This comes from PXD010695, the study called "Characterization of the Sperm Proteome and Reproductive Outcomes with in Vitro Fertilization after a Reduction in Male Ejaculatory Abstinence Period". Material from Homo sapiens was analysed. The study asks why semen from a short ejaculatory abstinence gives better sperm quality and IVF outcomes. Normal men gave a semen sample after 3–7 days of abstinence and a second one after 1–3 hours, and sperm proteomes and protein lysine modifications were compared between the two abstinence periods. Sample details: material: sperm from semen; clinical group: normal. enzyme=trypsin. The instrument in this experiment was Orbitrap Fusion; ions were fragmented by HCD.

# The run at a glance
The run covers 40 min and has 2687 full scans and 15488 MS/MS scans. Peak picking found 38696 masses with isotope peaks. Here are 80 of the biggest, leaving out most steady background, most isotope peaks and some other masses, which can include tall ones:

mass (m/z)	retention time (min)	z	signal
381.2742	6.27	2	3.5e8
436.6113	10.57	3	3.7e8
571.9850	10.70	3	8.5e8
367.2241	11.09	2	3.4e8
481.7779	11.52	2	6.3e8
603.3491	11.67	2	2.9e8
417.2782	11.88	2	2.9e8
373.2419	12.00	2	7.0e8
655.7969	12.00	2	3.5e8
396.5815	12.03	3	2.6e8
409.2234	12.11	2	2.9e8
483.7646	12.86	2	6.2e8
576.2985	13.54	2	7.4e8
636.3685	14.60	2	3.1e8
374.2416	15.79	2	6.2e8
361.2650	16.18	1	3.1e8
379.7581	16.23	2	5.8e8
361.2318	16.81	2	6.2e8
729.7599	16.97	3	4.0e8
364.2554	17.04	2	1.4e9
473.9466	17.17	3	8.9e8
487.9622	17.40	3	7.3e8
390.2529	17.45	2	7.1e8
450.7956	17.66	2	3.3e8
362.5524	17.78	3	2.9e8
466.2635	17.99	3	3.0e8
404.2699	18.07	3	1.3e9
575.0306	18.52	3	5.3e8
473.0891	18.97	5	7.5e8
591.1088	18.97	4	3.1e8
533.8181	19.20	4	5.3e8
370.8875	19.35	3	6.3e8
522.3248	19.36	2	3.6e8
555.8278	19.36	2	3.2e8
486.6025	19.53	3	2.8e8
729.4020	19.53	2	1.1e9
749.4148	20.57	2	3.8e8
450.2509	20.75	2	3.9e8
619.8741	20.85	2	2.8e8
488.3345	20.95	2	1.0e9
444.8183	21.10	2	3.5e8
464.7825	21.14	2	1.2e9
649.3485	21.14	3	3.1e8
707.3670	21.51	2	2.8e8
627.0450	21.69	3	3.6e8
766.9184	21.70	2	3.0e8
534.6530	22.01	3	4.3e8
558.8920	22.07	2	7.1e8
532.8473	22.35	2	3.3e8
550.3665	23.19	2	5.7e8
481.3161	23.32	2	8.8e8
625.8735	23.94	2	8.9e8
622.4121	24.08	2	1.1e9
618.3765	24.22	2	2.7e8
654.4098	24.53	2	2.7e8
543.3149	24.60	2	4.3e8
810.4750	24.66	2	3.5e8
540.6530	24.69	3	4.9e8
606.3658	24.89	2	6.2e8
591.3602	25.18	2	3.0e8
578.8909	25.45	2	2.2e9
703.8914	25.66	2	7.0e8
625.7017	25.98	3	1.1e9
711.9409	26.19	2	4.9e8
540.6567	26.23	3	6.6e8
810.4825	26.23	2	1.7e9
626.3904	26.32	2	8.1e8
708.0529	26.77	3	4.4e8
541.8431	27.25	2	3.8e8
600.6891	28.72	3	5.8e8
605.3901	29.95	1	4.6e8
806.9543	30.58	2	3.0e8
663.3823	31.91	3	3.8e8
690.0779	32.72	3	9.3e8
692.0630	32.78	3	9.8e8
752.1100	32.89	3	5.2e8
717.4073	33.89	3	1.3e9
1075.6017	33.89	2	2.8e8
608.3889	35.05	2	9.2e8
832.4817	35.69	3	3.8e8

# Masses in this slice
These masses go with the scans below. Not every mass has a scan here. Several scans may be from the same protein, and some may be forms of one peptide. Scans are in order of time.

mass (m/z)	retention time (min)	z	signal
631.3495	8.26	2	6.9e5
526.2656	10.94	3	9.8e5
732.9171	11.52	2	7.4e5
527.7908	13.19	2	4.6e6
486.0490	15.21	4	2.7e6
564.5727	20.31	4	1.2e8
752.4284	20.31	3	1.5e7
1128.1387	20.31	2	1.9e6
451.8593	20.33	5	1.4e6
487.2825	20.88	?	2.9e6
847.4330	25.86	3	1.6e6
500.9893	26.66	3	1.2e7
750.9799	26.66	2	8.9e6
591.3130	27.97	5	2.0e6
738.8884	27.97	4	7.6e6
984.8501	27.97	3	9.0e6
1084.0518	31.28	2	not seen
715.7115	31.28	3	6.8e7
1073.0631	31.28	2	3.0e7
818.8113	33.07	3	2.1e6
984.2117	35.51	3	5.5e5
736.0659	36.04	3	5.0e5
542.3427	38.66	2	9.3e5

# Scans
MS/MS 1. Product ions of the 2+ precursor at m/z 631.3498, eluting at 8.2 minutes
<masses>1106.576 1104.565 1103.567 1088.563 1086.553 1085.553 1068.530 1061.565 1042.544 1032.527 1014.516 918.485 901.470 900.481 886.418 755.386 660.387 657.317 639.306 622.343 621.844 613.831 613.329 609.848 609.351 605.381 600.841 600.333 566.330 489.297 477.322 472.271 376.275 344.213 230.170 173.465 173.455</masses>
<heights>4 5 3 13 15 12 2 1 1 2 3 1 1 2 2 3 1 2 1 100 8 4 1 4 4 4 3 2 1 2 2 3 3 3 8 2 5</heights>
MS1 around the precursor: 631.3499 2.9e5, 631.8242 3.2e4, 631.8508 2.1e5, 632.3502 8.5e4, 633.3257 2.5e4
Peak labels: 622.343 (precursor-H2O^2), 230.170 (whole tag), 344.213 (b2), 376.275 (y1), 472.271 (b3), 886.418 (b8), 900.481 (y7-H2O), 600.333 (b4), 918.485 (y7)
Proposed peptide: (+229.16)-GGQQGGGDK(+229.16)
Confidence in the match: 40%

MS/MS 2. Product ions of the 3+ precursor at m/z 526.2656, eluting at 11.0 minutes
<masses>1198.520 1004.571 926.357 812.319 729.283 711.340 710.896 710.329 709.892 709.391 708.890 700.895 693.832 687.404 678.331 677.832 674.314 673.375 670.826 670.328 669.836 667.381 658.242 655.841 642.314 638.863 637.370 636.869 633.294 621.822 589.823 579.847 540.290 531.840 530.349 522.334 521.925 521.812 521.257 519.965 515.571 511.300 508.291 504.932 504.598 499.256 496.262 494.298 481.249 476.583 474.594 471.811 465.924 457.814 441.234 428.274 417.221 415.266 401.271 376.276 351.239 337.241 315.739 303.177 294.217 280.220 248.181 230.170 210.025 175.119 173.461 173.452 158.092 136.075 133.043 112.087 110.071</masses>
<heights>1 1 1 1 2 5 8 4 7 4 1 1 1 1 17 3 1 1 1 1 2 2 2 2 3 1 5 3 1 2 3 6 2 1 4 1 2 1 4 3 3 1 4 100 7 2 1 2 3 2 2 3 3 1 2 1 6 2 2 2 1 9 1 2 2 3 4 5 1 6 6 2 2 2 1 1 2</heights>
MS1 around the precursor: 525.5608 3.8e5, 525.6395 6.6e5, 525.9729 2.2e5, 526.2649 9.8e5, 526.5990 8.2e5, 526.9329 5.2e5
Peak labels: 504.932 (precursor-CH4SO^3), 175.119 (y1), 230.170 (whole tag), 729.283 (y5), 136.075 (imm. Y), 658.242 (y4), 294.217 (b1^2), 621.822 (b6^2), 158.092 (y1-NH3), 540.290 (b5^2), 133.043 (imm. C(cam)), 351.239 (b2^2), 926.357 (y7-CH4SO), 112.087 (imm. R-NH3), 812.319 (y6-CH4SO)
Proposed peptide: (+229.16)-K(+229.16)NM(+15.99)AC(+57.02)YC(+57.02)R
Confidence in the match: 90%

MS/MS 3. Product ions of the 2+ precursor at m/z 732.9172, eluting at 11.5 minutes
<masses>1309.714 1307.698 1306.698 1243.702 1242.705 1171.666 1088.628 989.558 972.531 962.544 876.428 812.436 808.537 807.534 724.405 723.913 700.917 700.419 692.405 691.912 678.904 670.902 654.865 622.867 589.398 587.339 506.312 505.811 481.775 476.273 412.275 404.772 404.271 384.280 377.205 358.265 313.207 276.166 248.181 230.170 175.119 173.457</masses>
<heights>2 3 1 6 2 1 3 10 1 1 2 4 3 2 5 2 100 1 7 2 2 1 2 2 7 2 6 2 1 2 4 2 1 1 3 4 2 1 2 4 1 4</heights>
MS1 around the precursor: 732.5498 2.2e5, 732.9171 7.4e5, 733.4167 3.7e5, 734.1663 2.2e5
Peak labels: 700.917 (precursor-CH4SO^2), 989.558 (y7), 589.398 (y3), 724.405 (precursor-NH3^2), 412.275 (b2-CH4SO), 230.170 (whole tag), 812.436 (b6-CH4SO), 1088.628 (y8), 377.205 (b1), 476.273 (b2), 876.428 (b6), 723.913 (precursor-H2O^2), 175.119 (y1), 972.531 (y7-NH3)
Proposed peptide: (+229.16)-M(+15.99)VPTSDK(+229.16)GR
Confidence in the match: 99%

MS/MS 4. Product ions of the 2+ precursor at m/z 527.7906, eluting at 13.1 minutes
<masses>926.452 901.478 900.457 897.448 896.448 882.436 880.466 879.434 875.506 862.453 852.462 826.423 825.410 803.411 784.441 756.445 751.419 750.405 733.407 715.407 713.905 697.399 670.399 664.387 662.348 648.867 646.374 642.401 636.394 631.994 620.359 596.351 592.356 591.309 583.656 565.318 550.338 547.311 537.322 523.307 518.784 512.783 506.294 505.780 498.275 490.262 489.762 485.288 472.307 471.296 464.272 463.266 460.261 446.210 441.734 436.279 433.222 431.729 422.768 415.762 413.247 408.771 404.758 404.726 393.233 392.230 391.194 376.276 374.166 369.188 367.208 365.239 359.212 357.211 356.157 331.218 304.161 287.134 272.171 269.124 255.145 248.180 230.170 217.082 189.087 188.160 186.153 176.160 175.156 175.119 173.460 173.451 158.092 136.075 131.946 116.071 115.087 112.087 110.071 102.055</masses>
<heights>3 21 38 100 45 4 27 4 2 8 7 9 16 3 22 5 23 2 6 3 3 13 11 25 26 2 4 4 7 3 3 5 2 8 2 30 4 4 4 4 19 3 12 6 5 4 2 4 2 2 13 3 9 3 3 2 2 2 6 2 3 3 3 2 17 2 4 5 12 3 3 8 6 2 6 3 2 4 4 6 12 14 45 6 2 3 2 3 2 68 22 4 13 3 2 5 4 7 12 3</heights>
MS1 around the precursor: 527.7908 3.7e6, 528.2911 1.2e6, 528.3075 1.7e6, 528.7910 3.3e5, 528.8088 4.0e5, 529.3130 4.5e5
Peak labels: 175.119 (y1), 230.170 (whole tag), 565.318 (b3), 880.466 (b6), 662.348 (y6), 664.387 (b4), 751.419 (b5), 518.784 (precursor-H2O^2), 393.233 (b1), 464.272 (b2), 158.092 (y1-NH3), 374.166 (y3-NH3), 862.453 (b6-H2O), 591.309 (y5), 365.239 (a1), 636.394 (a4), 112.087 (imm. R-NH3), 852.462 (a6), 733.407 (b5-H2O), 490.262 (y4), 547.311 (b3-H2O), 287.134 (y2-NH3), 646.374 (b4-H2O), 391.194 (y3), 537.322 (a3), 102.055 (imm. E), 136.075 (imm. Y), 436.279 (a2), 304.161 (y2)
Proposed peptide: (+229.16)-YATVSER
Confidence in the match: 99%

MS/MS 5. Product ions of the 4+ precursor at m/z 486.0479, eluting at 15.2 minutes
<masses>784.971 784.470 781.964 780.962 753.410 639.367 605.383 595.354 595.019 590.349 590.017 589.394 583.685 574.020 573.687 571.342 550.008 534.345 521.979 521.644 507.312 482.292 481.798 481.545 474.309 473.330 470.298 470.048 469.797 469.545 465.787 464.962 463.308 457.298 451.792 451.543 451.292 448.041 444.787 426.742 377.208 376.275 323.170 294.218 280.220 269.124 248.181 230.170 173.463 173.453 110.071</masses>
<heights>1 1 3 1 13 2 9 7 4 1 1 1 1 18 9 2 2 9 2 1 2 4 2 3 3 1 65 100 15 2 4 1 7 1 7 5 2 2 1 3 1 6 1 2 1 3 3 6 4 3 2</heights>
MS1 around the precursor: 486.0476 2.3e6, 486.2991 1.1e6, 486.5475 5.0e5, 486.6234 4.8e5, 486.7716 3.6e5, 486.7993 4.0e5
Peak labels: 470.048 (precursor-CH4SO^4), 470.298 (precursor-CH4SO^4+i), 376.275 (y1), 230.170 (whole tag), 465.787 (b4^2), 481.545 (precursor-H2O^4), 294.218 (b1^2), 481.798 (precursor-NH3^4)
Proposed peptide: (+229.16)-K(+229.16)VEDM(+15.99)MK(+229.16)K(+229.16)
Confidence in the match: 45%
Next best: (+229.16)-K(+229.16)VEDMM(+15.99)K(+229.16)K(+229.16) - 45%
Same sequence; the site is what is uncertain.
Probably co-isolated: (+229.16)-SPAPGNVAASK(+229.16) (3+), giving 463.308 (y2), 534.345 (y3), 605.383 (y4), 639.367 (b5), 753.410 (b6)

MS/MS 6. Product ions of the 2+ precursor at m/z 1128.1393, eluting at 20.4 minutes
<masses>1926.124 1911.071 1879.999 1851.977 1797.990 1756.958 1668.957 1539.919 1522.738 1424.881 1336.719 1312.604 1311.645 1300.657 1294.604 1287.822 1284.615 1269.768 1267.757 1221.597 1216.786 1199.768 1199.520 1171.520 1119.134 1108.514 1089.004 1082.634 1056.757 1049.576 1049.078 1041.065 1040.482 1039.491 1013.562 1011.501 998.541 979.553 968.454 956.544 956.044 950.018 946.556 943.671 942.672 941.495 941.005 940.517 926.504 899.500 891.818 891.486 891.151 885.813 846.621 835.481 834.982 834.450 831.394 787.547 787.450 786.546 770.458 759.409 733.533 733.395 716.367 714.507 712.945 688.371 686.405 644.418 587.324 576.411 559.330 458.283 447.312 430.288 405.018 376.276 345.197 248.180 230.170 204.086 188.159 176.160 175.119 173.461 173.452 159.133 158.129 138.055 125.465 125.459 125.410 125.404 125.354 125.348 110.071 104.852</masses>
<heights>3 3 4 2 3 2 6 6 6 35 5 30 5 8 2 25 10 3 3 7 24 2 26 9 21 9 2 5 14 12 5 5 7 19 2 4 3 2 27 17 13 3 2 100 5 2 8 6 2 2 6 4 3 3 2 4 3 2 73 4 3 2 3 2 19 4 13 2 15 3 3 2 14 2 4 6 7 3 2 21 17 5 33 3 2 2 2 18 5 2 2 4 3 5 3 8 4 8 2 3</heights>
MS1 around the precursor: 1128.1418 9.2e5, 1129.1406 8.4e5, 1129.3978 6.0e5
Peak labels: 943.671 (y4), 831.394 (b5), 1424.881 (y8), 230.170 (whole tag), 1312.604 (b9), 968.454 (b6), 1199.520 (b8), 1287.822 (y7), 1216.786 (y6), 1119.134 (precursor-H2O^2), 376.276 (y1), 1039.491 (b7), 733.533 (y2), 956.544 (y12^2+i), 345.197 (b1), 712.945 (y8^2), 1056.757 (y5), 587.324 (b3), 716.367 (b4), 956.044 (y12^2), 1284.615 (a9), 1171.520 (a8), 1668.957 (y10), 1522.738 (b11), 1539.919 (y9), 458.283 (b2), 835.481 (y10^2+i), 1011.501 (a7), 559.330 (a3), 1879.999 (b12), 834.982 (y10^2), 1797.990 (y11), 770.458 (y9^2), 430.288 (a2), 688.371 (a4), 1911.071 (y12), 846.621 (y3), 899.500 (y11^2), 1199.768 (y6-NH3), 644.418 (y7^2), 110.071 (imm. H), 1294.604 (b9-H2O)
Proposed peptide: (+229.16)-DLEEDHAC(+57.02)IPIK(+229.16)K(+229.16)
Confidence in the match: 99%

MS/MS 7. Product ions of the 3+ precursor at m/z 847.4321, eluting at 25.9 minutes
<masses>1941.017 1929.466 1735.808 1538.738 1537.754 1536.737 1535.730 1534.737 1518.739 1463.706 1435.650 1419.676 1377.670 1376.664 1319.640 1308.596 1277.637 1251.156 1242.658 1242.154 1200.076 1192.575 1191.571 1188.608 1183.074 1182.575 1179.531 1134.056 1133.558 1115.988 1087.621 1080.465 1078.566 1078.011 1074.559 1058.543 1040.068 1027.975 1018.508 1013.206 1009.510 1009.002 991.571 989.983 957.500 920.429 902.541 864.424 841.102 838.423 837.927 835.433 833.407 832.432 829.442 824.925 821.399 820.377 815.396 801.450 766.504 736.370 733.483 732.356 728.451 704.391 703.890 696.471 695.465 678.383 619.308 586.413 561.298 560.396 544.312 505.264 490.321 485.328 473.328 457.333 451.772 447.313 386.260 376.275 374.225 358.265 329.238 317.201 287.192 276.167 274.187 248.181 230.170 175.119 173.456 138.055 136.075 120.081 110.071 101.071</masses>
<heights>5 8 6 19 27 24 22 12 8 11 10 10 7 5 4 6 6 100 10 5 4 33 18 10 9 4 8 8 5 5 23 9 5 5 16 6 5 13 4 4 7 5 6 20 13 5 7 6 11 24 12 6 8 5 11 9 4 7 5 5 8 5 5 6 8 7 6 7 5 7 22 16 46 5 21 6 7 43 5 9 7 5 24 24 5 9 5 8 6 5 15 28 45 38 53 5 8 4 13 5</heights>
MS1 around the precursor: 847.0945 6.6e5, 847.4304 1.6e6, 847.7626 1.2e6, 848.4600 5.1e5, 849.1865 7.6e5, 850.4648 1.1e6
Peak labels: no ion series assigned
Proposed peptide: unassigned

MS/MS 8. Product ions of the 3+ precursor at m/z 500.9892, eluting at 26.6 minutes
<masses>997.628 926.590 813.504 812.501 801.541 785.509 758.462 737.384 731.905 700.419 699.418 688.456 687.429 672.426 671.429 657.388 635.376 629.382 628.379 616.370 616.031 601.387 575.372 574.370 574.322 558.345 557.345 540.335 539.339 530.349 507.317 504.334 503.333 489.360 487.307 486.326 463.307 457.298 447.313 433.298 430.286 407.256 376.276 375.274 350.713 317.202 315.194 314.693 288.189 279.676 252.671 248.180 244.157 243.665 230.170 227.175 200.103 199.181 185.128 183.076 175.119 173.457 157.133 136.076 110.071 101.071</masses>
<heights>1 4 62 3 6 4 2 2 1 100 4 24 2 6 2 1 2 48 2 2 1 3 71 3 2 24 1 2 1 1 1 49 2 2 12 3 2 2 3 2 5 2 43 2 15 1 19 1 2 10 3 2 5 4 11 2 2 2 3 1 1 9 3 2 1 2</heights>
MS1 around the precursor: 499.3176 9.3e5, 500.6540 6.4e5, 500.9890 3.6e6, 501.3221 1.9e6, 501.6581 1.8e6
Peak labels: 700.419 (b5), 575.372 (y3), 813.504 (b6), 504.334 (y2), 629.382 (b4), 376.276 (y1), 558.345 (b3), 688.456 (y4), 487.307 (y2-NH3), 230.170 (whole tag), 279.676 (y3-NH3^2), 801.541 (y5), 672.426 (a5), 430.286 (b2), 244.157 (y2-NH3^2), 785.509 (a6), 926.590 (b7), 486.326 (y2-H2O), 252.671 (y2^2), 157.133 (int. AL-CO), 185.128 (int. AL), 601.387 (a4), 288.189 (y3^2), 199.181 (int. LL-CO), 101.071 (imm. Q), 200.103 (int. QA), 671.429 (y4-NH3), 227.175 (int. LL), 540.335 (b3-H2O), 997.628 (b8), 317.202 (b1), 530.349 (a3)
Proposed peptide: (+229.16)-SLQAALLAQK(+229.16)
Confidence in the match: 99%

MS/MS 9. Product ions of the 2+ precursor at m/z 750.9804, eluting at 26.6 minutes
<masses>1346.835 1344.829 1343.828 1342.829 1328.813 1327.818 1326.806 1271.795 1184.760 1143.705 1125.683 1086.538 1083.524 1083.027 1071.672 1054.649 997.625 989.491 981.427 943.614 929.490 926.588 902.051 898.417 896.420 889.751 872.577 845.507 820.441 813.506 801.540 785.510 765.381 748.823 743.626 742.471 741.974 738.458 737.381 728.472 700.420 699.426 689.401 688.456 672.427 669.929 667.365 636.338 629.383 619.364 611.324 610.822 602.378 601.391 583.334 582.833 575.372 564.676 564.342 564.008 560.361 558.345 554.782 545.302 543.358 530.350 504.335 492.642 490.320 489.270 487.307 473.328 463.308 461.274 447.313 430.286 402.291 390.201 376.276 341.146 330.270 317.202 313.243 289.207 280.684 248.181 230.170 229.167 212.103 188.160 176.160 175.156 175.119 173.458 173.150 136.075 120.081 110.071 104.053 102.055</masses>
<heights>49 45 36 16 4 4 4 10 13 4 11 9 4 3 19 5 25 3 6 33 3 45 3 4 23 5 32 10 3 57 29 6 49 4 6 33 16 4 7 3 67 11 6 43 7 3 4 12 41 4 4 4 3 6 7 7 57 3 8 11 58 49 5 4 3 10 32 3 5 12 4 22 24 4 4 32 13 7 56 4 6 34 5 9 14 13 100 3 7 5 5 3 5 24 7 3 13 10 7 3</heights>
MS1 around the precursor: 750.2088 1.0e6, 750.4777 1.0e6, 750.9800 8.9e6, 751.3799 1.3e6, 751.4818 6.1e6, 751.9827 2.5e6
The same neutral mass as scan 8, at another charge and at about the same time. The peaks in common include that scan's b6, b7, b8, y1, y2, y3, y4 and y5.
Peak labels: 230.170 (whole tag), 700.420 (b5), 813.506 (b6), 575.372 (y3), 376.276 (y1), 558.345 (b3), 926.588 (b7), 688.456 (y4), 629.383 (b4), 317.202 (b1), 742.471 (precursor-NH3^2), 943.614 (y7), 504.335 (y2), 872.577 (y6), 430.286 (b2), 801.540 (y5), 997.625 (b8), 1071.672 (y8), 741.974 (precursor-H2O^2), 402.291 (a2), 1184.760 (y9), 1125.683 (b9), 530.350 (a3), 289.207 (a1), 672.427 (a5), 601.391 (a4), 785.510 (a6), 1054.649 (y8-NH3), 487.307 (y2-NH3)
Proposed peptide: (+229.16)-SLQAALLAQK(+229.16)
Confidence in the match: 99%

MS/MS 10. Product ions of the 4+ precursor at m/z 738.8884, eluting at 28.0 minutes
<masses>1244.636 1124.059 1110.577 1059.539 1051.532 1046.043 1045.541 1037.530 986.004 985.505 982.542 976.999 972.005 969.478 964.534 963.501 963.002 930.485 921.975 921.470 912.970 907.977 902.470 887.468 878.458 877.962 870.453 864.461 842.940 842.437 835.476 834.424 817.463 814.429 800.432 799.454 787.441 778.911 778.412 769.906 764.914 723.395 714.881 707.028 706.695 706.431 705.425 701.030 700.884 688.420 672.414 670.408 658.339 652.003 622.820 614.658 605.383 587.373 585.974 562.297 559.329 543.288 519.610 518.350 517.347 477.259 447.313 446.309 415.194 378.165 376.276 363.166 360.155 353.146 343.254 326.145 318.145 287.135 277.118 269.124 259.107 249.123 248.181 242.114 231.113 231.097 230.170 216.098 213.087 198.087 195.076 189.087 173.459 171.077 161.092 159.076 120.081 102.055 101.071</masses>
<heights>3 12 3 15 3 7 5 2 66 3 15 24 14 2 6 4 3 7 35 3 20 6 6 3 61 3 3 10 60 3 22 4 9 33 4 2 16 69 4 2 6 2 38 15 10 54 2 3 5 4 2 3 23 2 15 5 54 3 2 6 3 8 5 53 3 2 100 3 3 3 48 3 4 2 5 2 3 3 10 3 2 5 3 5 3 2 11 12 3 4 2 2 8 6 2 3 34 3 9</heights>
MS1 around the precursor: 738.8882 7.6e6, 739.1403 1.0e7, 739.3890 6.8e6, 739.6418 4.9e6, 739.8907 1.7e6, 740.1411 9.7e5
Peak labels: 447.313 (y2), 778.911 (b12^2), 986.004 (b17^2), 878.458 (b15^2), 842.940 (b14^2), 605.383 (y4), 706.431 (y5), 518.350 (y3), 376.276 (y1), 714.881 (b11^2), 921.975 (b16^2), 120.081 (imm. F), 814.429 (b13^2), 976.999 (b17-H2O^2), 658.339 (b10^2), 835.476 (y6), 912.970 (b16-H2O^2), 787.441 (b5), 622.820 (b9^2), 1059.539 (b18^2), 982.542 (y7), 216.098 (int. SQ), 1124.059 (b19^2), 230.170 (whole tag), 277.118 (int. FE), 817.463 (y6-H2O), 101.071 (imm. Q), 902.470 (b6), 171.077 (int. TS-H2O), 964.534 (y7-H2O), 249.123 (int. FE-CO), 343.254 (b1), 198.087 (int. SQ-H2O), 834.424 (b14-NH3^2), 360.155 (int. FET-H2O), 688.420 (y5-H2O), 587.373 (y4-H2O), 159.076 (int. AS), 287.135 (int. ASQ), 363.166 (int. SQF), 1244.636 (b9), 102.055 (imm. E), 269.124 (int. ASQ-H2O), 378.165 (int. FET), 213.087 (int. ET-H2O), 559.329 (b3), 672.414 (b4), 259.107 (int. FE-H2O), 231.097 (int. ET), 189.087 (int. TS), 769.906 (b12-H2O^2), 161.092 (int. TS-CO)
Proposed peptide: (+229.16)-LSELDDRADALQAGASQFETSAAK(+229.16)
Confidence in the match: 99%

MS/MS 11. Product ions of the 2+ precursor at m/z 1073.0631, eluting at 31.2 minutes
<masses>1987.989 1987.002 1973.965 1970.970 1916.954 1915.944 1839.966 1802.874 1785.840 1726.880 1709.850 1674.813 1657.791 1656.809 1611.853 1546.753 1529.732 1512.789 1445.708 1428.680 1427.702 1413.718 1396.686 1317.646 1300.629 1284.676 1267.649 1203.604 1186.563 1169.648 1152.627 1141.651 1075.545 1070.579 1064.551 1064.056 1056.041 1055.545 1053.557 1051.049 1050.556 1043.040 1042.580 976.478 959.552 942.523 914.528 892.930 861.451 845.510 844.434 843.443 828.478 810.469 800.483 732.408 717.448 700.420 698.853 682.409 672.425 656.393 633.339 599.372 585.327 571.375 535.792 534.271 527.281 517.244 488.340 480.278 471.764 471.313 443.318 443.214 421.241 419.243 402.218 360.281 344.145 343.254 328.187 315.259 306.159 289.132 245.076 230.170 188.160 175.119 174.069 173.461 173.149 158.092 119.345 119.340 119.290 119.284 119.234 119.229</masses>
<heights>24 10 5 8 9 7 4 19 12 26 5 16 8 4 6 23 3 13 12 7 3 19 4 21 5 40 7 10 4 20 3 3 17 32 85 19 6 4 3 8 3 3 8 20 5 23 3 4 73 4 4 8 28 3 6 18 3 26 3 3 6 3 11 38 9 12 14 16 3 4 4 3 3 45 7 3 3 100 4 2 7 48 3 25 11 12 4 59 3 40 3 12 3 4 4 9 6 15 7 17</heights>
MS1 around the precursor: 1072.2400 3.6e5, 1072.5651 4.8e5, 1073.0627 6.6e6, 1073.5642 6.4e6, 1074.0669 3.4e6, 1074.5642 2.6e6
Peak labels: 419.243 (y3), 1064.551 (precursor-NH3^2), 861.451 (y7), 230.170 (whole tag), 343.254 (b1), 471.313 (b2), 1284.676 (b9), 175.119 (y1), 599.372 (b3), 1070.579 (b7), 828.478 (b5), 1726.880 (b13), 700.420 (b4), 315.259 (a1), 942.523 (b6), 1546.753 (y13), 1317.646 (y11), 1169.648 (b8), 976.478 (y8), 1413.718 (b10), 1802.874 (y15), 1064.056 (precursor-H2O^2), 732.408 (y6), 1075.545 (y9), 534.271 (y4), 1674.813 (y14), 1512.789 (b11), 1445.708 (y12), 289.132 (y2-NH3), 571.375 (a3), 1785.840 (y15-NH3), 633.339 (y5), 306.159 (y2), 1203.604 (y10), 1042.580 (a7), 843.443 (y7-H2O), 1657.791 (y14-NH3), 344.145 (int. VDE), 1428.680 (y12-NH3), 443.318 (a2), 1267.649 (b9-NH3), 1611.853 (b12), 672.425 (a4), 800.483 (a5), 1709.850 (b13-NH3), 1300.629 (y11-NH3), 1396.686 (b10-NH3), 158.092 (y1-NH3), 517.244 (y4-NH3), 892.930 (y15-H2O^2), 245.076 (int. DE), 1839.966 (b14), 1656.809 (y14-H2O), 402.218 (y3-NH3), 914.528 (a6), 1427.702 (y12-H2O), 443.214 (int. VDEV), 810.469 (b5-H2O), 1152.627 (b8-NH3), 328.187 (int. EVV), 682.409 (b4-H2O), 1053.557 (b7-NH3), 1529.732 (y13-NH3), 1141.651 (a8)
Proposed peptide: (+229.16)-LQQTQNQVDEVVDIMR
Confidence in the match: 99%

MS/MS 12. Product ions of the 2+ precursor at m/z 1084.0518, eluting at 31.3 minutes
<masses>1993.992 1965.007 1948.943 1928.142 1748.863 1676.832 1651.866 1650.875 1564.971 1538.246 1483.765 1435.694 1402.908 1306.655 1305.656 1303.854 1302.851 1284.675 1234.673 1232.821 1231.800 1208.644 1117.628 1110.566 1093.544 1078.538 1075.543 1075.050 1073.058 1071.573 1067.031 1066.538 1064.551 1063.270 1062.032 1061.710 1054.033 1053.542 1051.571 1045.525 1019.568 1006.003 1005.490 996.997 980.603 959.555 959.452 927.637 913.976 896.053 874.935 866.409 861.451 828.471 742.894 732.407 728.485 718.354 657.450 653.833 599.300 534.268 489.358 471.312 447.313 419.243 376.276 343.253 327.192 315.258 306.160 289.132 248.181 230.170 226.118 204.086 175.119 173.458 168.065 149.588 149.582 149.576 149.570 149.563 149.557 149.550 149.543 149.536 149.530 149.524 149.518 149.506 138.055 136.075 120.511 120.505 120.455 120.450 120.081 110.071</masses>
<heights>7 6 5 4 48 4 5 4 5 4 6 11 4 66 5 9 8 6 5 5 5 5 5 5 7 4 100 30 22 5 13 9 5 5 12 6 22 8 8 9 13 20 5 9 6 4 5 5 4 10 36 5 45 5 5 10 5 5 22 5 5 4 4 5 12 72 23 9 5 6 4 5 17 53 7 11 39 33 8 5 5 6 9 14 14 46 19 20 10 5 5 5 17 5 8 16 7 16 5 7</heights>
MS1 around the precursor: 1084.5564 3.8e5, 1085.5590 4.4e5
Against scan 11, the neutral mass is about 21.98 Da heavier. The peaks in common include that scan's b2, b5, y1, y2, y3, y4, y6 and y7. Shifted by that mass: that scan's b9 to 1306.655, b10 to 1435.694, b13 to 1748.863.
Peak labels: 1075.543 (precursor-NH3^2), 419.243 (y3), 1306.655 (b9), 230.170 (whole tag), 1748.863 (b13), 861.451 (y7), 175.119 (y1), 1075.050 (precursor-H2O^2), 1435.694 (b10), 732.407 (y6), 343.253 (b1), 1053.542 (b7-NH3), 315.258 (a1), 289.132 (y2-NH3), 828.471 (b5), 471.312 (b2), 306.160 (y2), 534.268 (y4)
Proposed peptide: (+229.16)-LQQTQNQVDEVVDIMR, carrying a sodium ion in place of a proton (+21.982 Da) at an undetermined site
Confidence in the match: 90%

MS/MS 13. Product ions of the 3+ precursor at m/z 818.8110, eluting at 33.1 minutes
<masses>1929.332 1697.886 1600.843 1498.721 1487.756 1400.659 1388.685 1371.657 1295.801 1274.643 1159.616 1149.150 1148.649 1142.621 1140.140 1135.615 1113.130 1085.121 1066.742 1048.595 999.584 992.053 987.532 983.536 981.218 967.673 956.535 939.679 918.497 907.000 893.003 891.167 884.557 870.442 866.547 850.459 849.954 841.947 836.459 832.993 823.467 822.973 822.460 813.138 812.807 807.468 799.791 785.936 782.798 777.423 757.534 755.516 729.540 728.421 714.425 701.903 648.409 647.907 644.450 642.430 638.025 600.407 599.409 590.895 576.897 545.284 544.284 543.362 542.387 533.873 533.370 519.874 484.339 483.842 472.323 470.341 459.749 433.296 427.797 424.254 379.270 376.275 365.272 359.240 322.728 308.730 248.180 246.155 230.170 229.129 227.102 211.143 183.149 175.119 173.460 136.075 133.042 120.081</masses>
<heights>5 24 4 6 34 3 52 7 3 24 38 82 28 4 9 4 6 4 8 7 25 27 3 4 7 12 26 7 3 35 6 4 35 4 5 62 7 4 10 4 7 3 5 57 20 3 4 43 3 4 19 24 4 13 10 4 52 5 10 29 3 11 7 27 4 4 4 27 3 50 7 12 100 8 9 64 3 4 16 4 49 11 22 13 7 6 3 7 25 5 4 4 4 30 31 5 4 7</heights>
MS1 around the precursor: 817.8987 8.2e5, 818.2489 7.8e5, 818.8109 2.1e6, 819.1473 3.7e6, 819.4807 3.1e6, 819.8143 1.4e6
Peak labels: 484.339 (b5^2), 850.459 (b11^2), 813.138 (precursor-NH3^3), 648.409 (b8^2), 1388.685 (y12), 533.873 (b6^2), 379.270 (b3^2), 785.936 (b10^2), 1159.616 (y10), 884.557 (y8), 907.000 (b12^2), 1487.756 (y13), 175.119 (y1), 642.430 (y6), 992.053 (b14^2), 590.895 (b7^2), 543.362 (y5), 956.535 (b13^2), 999.584 (y9), 230.170 (whole tag), 1697.886 (y15), 755.516 (y7), 1274.643 (y11), 812.807 (precursor-H2O^3), 757.534 (b3), 427.797 (b4^2), 728.421 (b9^2), 359.240 (y3), 967.673 (b5), 644.450 (b2), 472.323 (y4), 1066.742 (b6), 1371.657 (y12-NH3), 246.155 (y2), 1048.595 (b15^2), 322.728 (b2^2), 939.679 (a5), 229.129 (y2-NH3), 866.547 (y8-H2O), 424.254 (int. PIVN), 1600.843 (y14), 777.423 (b10-NH3^2), 983.536 (b14-NH3^2), 211.143 (int. LP), 183.149 (int. LP-CO), 841.947 (b11-NH3^2), 133.042 (imm. C(cam)), 729.540 (a3), 1295.801 (b8)
Proposed peptide: (+229.16)-GK(+229.16)LPIVNDC(+57.02)DELVAIIAR
Confidence in the match: 99%

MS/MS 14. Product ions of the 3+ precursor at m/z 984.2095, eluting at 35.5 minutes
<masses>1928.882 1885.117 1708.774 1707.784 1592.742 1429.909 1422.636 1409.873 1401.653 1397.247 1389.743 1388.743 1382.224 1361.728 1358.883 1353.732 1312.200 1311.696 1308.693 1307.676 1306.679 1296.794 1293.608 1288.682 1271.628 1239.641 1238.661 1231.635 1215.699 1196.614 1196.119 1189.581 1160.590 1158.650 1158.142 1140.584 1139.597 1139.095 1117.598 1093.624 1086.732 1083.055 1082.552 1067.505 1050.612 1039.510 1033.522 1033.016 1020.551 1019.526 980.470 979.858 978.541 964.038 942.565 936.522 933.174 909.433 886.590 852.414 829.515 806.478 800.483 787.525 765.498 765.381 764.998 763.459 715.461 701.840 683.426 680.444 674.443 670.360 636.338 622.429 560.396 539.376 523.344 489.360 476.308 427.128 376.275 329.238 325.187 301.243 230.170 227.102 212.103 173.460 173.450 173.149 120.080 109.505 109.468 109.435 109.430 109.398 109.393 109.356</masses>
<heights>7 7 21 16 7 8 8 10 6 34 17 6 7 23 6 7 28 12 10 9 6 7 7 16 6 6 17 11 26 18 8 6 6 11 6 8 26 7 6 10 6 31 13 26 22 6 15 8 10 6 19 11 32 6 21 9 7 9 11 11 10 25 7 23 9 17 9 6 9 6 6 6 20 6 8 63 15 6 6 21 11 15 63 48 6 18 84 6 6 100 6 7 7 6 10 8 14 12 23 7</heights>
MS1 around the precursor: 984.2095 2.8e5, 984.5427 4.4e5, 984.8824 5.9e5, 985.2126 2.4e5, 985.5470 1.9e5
Peak labels: 230.170 (whole tag), 376.275 (y1), 622.429 (y7^2), 329.238 (b1), 978.541 (precursor-NH3^3), 1083.055 (b16^2+i), 1312.200 (y20^2+i), 1067.505 (b8), 787.525 (y5), 1708.774 (b14+i), 489.360 (y2), 942.565 (y13^2), 674.443 (y4), 980.470 (b7), 301.243 (a1), 1196.614 (b18^2+i), 765.381 (b4), 1707.784 (b14), 560.396 (y3), 1033.522 (b15^2+i), 1082.552 (b16^2), 1311.696 (y20^2), 886.590 (y6), 1231.635 (b19^2), 1158.650 (y18^2+i), 476.308 (b2), 852.414 (b5), 1093.624 (y17^2), 829.515 (y11^2), 765.498 (y10^2+i), 909.433 (b6), 764.998 (y10^2), 715.461 (y9^2), 1033.016 (b15^2), 636.338 (b3), 1196.119 (b18^2), 1422.636 (b11), 1429.909 (y9), 1592.742 (b13), 1139.095 (b17^2), 1293.608 (b10), 120.080 (imm. F), 227.102 (int. PE), 1039.510 (a8), 1158.142 (y18^2), 1358.883 (y8)
Proposed peptide: (+229.16)-VFC(+57.02)ESGASPEEVADK(+229.16)VLNAIK(+229.16)
Confidence in the match: 99%

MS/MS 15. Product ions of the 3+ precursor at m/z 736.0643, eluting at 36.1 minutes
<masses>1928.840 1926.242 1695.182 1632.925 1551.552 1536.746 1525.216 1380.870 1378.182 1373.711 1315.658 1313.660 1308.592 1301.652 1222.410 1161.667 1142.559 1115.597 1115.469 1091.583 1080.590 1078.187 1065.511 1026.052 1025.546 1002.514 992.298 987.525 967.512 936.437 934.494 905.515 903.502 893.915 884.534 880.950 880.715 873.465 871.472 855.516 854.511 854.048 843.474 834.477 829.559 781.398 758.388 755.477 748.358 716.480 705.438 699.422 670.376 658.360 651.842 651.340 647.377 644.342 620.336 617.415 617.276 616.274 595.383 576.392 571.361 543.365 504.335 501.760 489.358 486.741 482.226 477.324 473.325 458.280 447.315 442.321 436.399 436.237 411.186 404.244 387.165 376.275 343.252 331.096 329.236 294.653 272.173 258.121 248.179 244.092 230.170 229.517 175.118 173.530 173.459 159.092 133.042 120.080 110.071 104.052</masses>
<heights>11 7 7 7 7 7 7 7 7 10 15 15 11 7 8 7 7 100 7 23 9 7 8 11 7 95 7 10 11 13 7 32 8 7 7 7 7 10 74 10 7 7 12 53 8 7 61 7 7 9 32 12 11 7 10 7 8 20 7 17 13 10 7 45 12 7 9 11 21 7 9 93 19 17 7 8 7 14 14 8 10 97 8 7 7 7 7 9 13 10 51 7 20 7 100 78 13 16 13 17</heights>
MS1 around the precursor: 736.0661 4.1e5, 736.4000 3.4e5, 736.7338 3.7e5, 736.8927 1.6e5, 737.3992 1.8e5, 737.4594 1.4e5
Peak labels: 1115.597 (b8), 376.275 (y1), 1002.514 (b7), 477.324 (y2), 159.092 (imm. W), 871.472 (b6), 758.388 (b5), 834.477 (y5), 230.170 (whole tag), 576.392 (y3), 705.438 (y4), 905.515 (y6), 1091.583 (y7), 644.342 (b4), 104.052 (imm. M), 843.474 (a6), 387.165 (int. WAE), 258.121 (int. WA), 343.252 (b1)
Proposed peptide: (+229.16)-LEGDNIMIWAEEVTK(+229.16)
Confidence in the match: 99%

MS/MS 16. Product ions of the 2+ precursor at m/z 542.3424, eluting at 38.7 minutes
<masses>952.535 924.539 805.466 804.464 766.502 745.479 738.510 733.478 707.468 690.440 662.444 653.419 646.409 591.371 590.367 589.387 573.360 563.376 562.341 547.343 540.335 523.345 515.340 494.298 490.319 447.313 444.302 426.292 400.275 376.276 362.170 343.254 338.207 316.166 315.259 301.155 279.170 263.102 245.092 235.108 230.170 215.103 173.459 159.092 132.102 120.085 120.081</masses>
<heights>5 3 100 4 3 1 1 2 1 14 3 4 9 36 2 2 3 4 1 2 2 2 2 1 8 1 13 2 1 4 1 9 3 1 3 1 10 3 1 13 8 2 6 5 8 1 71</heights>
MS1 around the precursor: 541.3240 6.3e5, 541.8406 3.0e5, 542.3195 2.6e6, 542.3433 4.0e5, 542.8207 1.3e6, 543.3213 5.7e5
Peak labels: no ion series assigned
Proposed peptide: no peptide assigned

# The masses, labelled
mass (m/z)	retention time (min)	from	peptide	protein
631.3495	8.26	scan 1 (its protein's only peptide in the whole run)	(+229.16)-GGQQGGGDK(+229.16) (only a guess)	ACER2, if the peptide is right (rests on one peptide)
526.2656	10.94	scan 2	(+229.16)-K(+229.16)NM(+15.99)AC(+57.02)YC(+57.02)R	DEFA1
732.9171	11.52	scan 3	(+229.16)-M(+15.99)VPTSDK(+229.16)GR	EEF2
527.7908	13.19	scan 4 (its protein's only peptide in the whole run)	(+229.16)-YATVSER	WASHC5 (rests on one peptide)
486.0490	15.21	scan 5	(+229.16)-K(+229.16)VEDM(+15.99)MK(+229.16)K(+229.16) (site uncertain)	EEF2
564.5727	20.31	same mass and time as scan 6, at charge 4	(+229.16)-DLEEDHAC(+57.02)IPIK(+229.16)K(+229.16)	EEF2
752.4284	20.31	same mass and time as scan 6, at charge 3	(+229.16)-DLEEDHAC(+57.02)IPIK(+229.16)K(+229.16)	EEF2
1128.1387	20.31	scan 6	(+229.16)-DLEEDHAC(+57.02)IPIK(+229.16)K(+229.16)	EEF2
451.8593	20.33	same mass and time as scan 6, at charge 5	(+229.16)-DLEEDHAC(+57.02)IPIK(+229.16)K(+229.16)	EEF2
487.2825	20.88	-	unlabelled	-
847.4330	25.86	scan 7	unlabelled	-
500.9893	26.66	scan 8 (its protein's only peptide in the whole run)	(+229.16)-SLQAALLAQK(+229.16)	AK8 (rests on one peptide)
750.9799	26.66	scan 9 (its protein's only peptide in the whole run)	(+229.16)-SLQAALLAQK(+229.16)	AK8 (rests on one peptide)
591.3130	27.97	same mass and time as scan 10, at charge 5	(+229.16)-LSELDDRADALQAGASQFETSAAK(+229.16)	VAMP3 (or a close relative)
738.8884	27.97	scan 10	(+229.16)-LSELDDRADALQAGASQFETSAAK(+229.16)	VAMP3 (or a close relative)
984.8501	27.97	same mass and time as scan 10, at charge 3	(+229.16)-LSELDDRADALQAGASQFETSAAK(+229.16)	VAMP3 (or a close relative)
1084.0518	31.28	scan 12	(+229.16)-LQQTQNQVDEVVDIMR + a sodium ion in place of a proton (+21.982 Da) (site open)	VAMP3
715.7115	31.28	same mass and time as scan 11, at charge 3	(+229.16)-LQQTQNQVDEVVDIMR	VAMP3
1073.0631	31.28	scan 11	(+229.16)-LQQTQNQVDEVVDIMR	VAMP3
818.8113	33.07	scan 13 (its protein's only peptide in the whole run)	(+229.16)-GK(+229.16)LPIVNDC(+57.02)DELVAIIAR	IMPDH1 (rests on one peptide)
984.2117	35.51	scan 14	(+229.16)-VFC(+57.02)ESGASPEEVADK(+229.16)VLNAIK(+229.16)	THNSL1
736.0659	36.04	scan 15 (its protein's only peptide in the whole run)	(+229.16)-LEGDNIMIWAEEVTK(+229.16)	SH3GLB1 (rests on one peptide)
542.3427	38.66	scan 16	unlabelled	-

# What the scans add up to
- Scans 3, 5 and 6: 3 peptides of Elongation factor 2 (EEF2, P13639). These scans cover residues 252-259, 401-409 and 560-572 of its 858 residues.
- Scans 10, 11 and 12: 2 peptides of Vesicle-associated membrane protein 3 (VAMP3, Q15836). These scans cover residues 15-30 and 43-66 of its 100 residues. 1 of the peptides could also come from a close relative.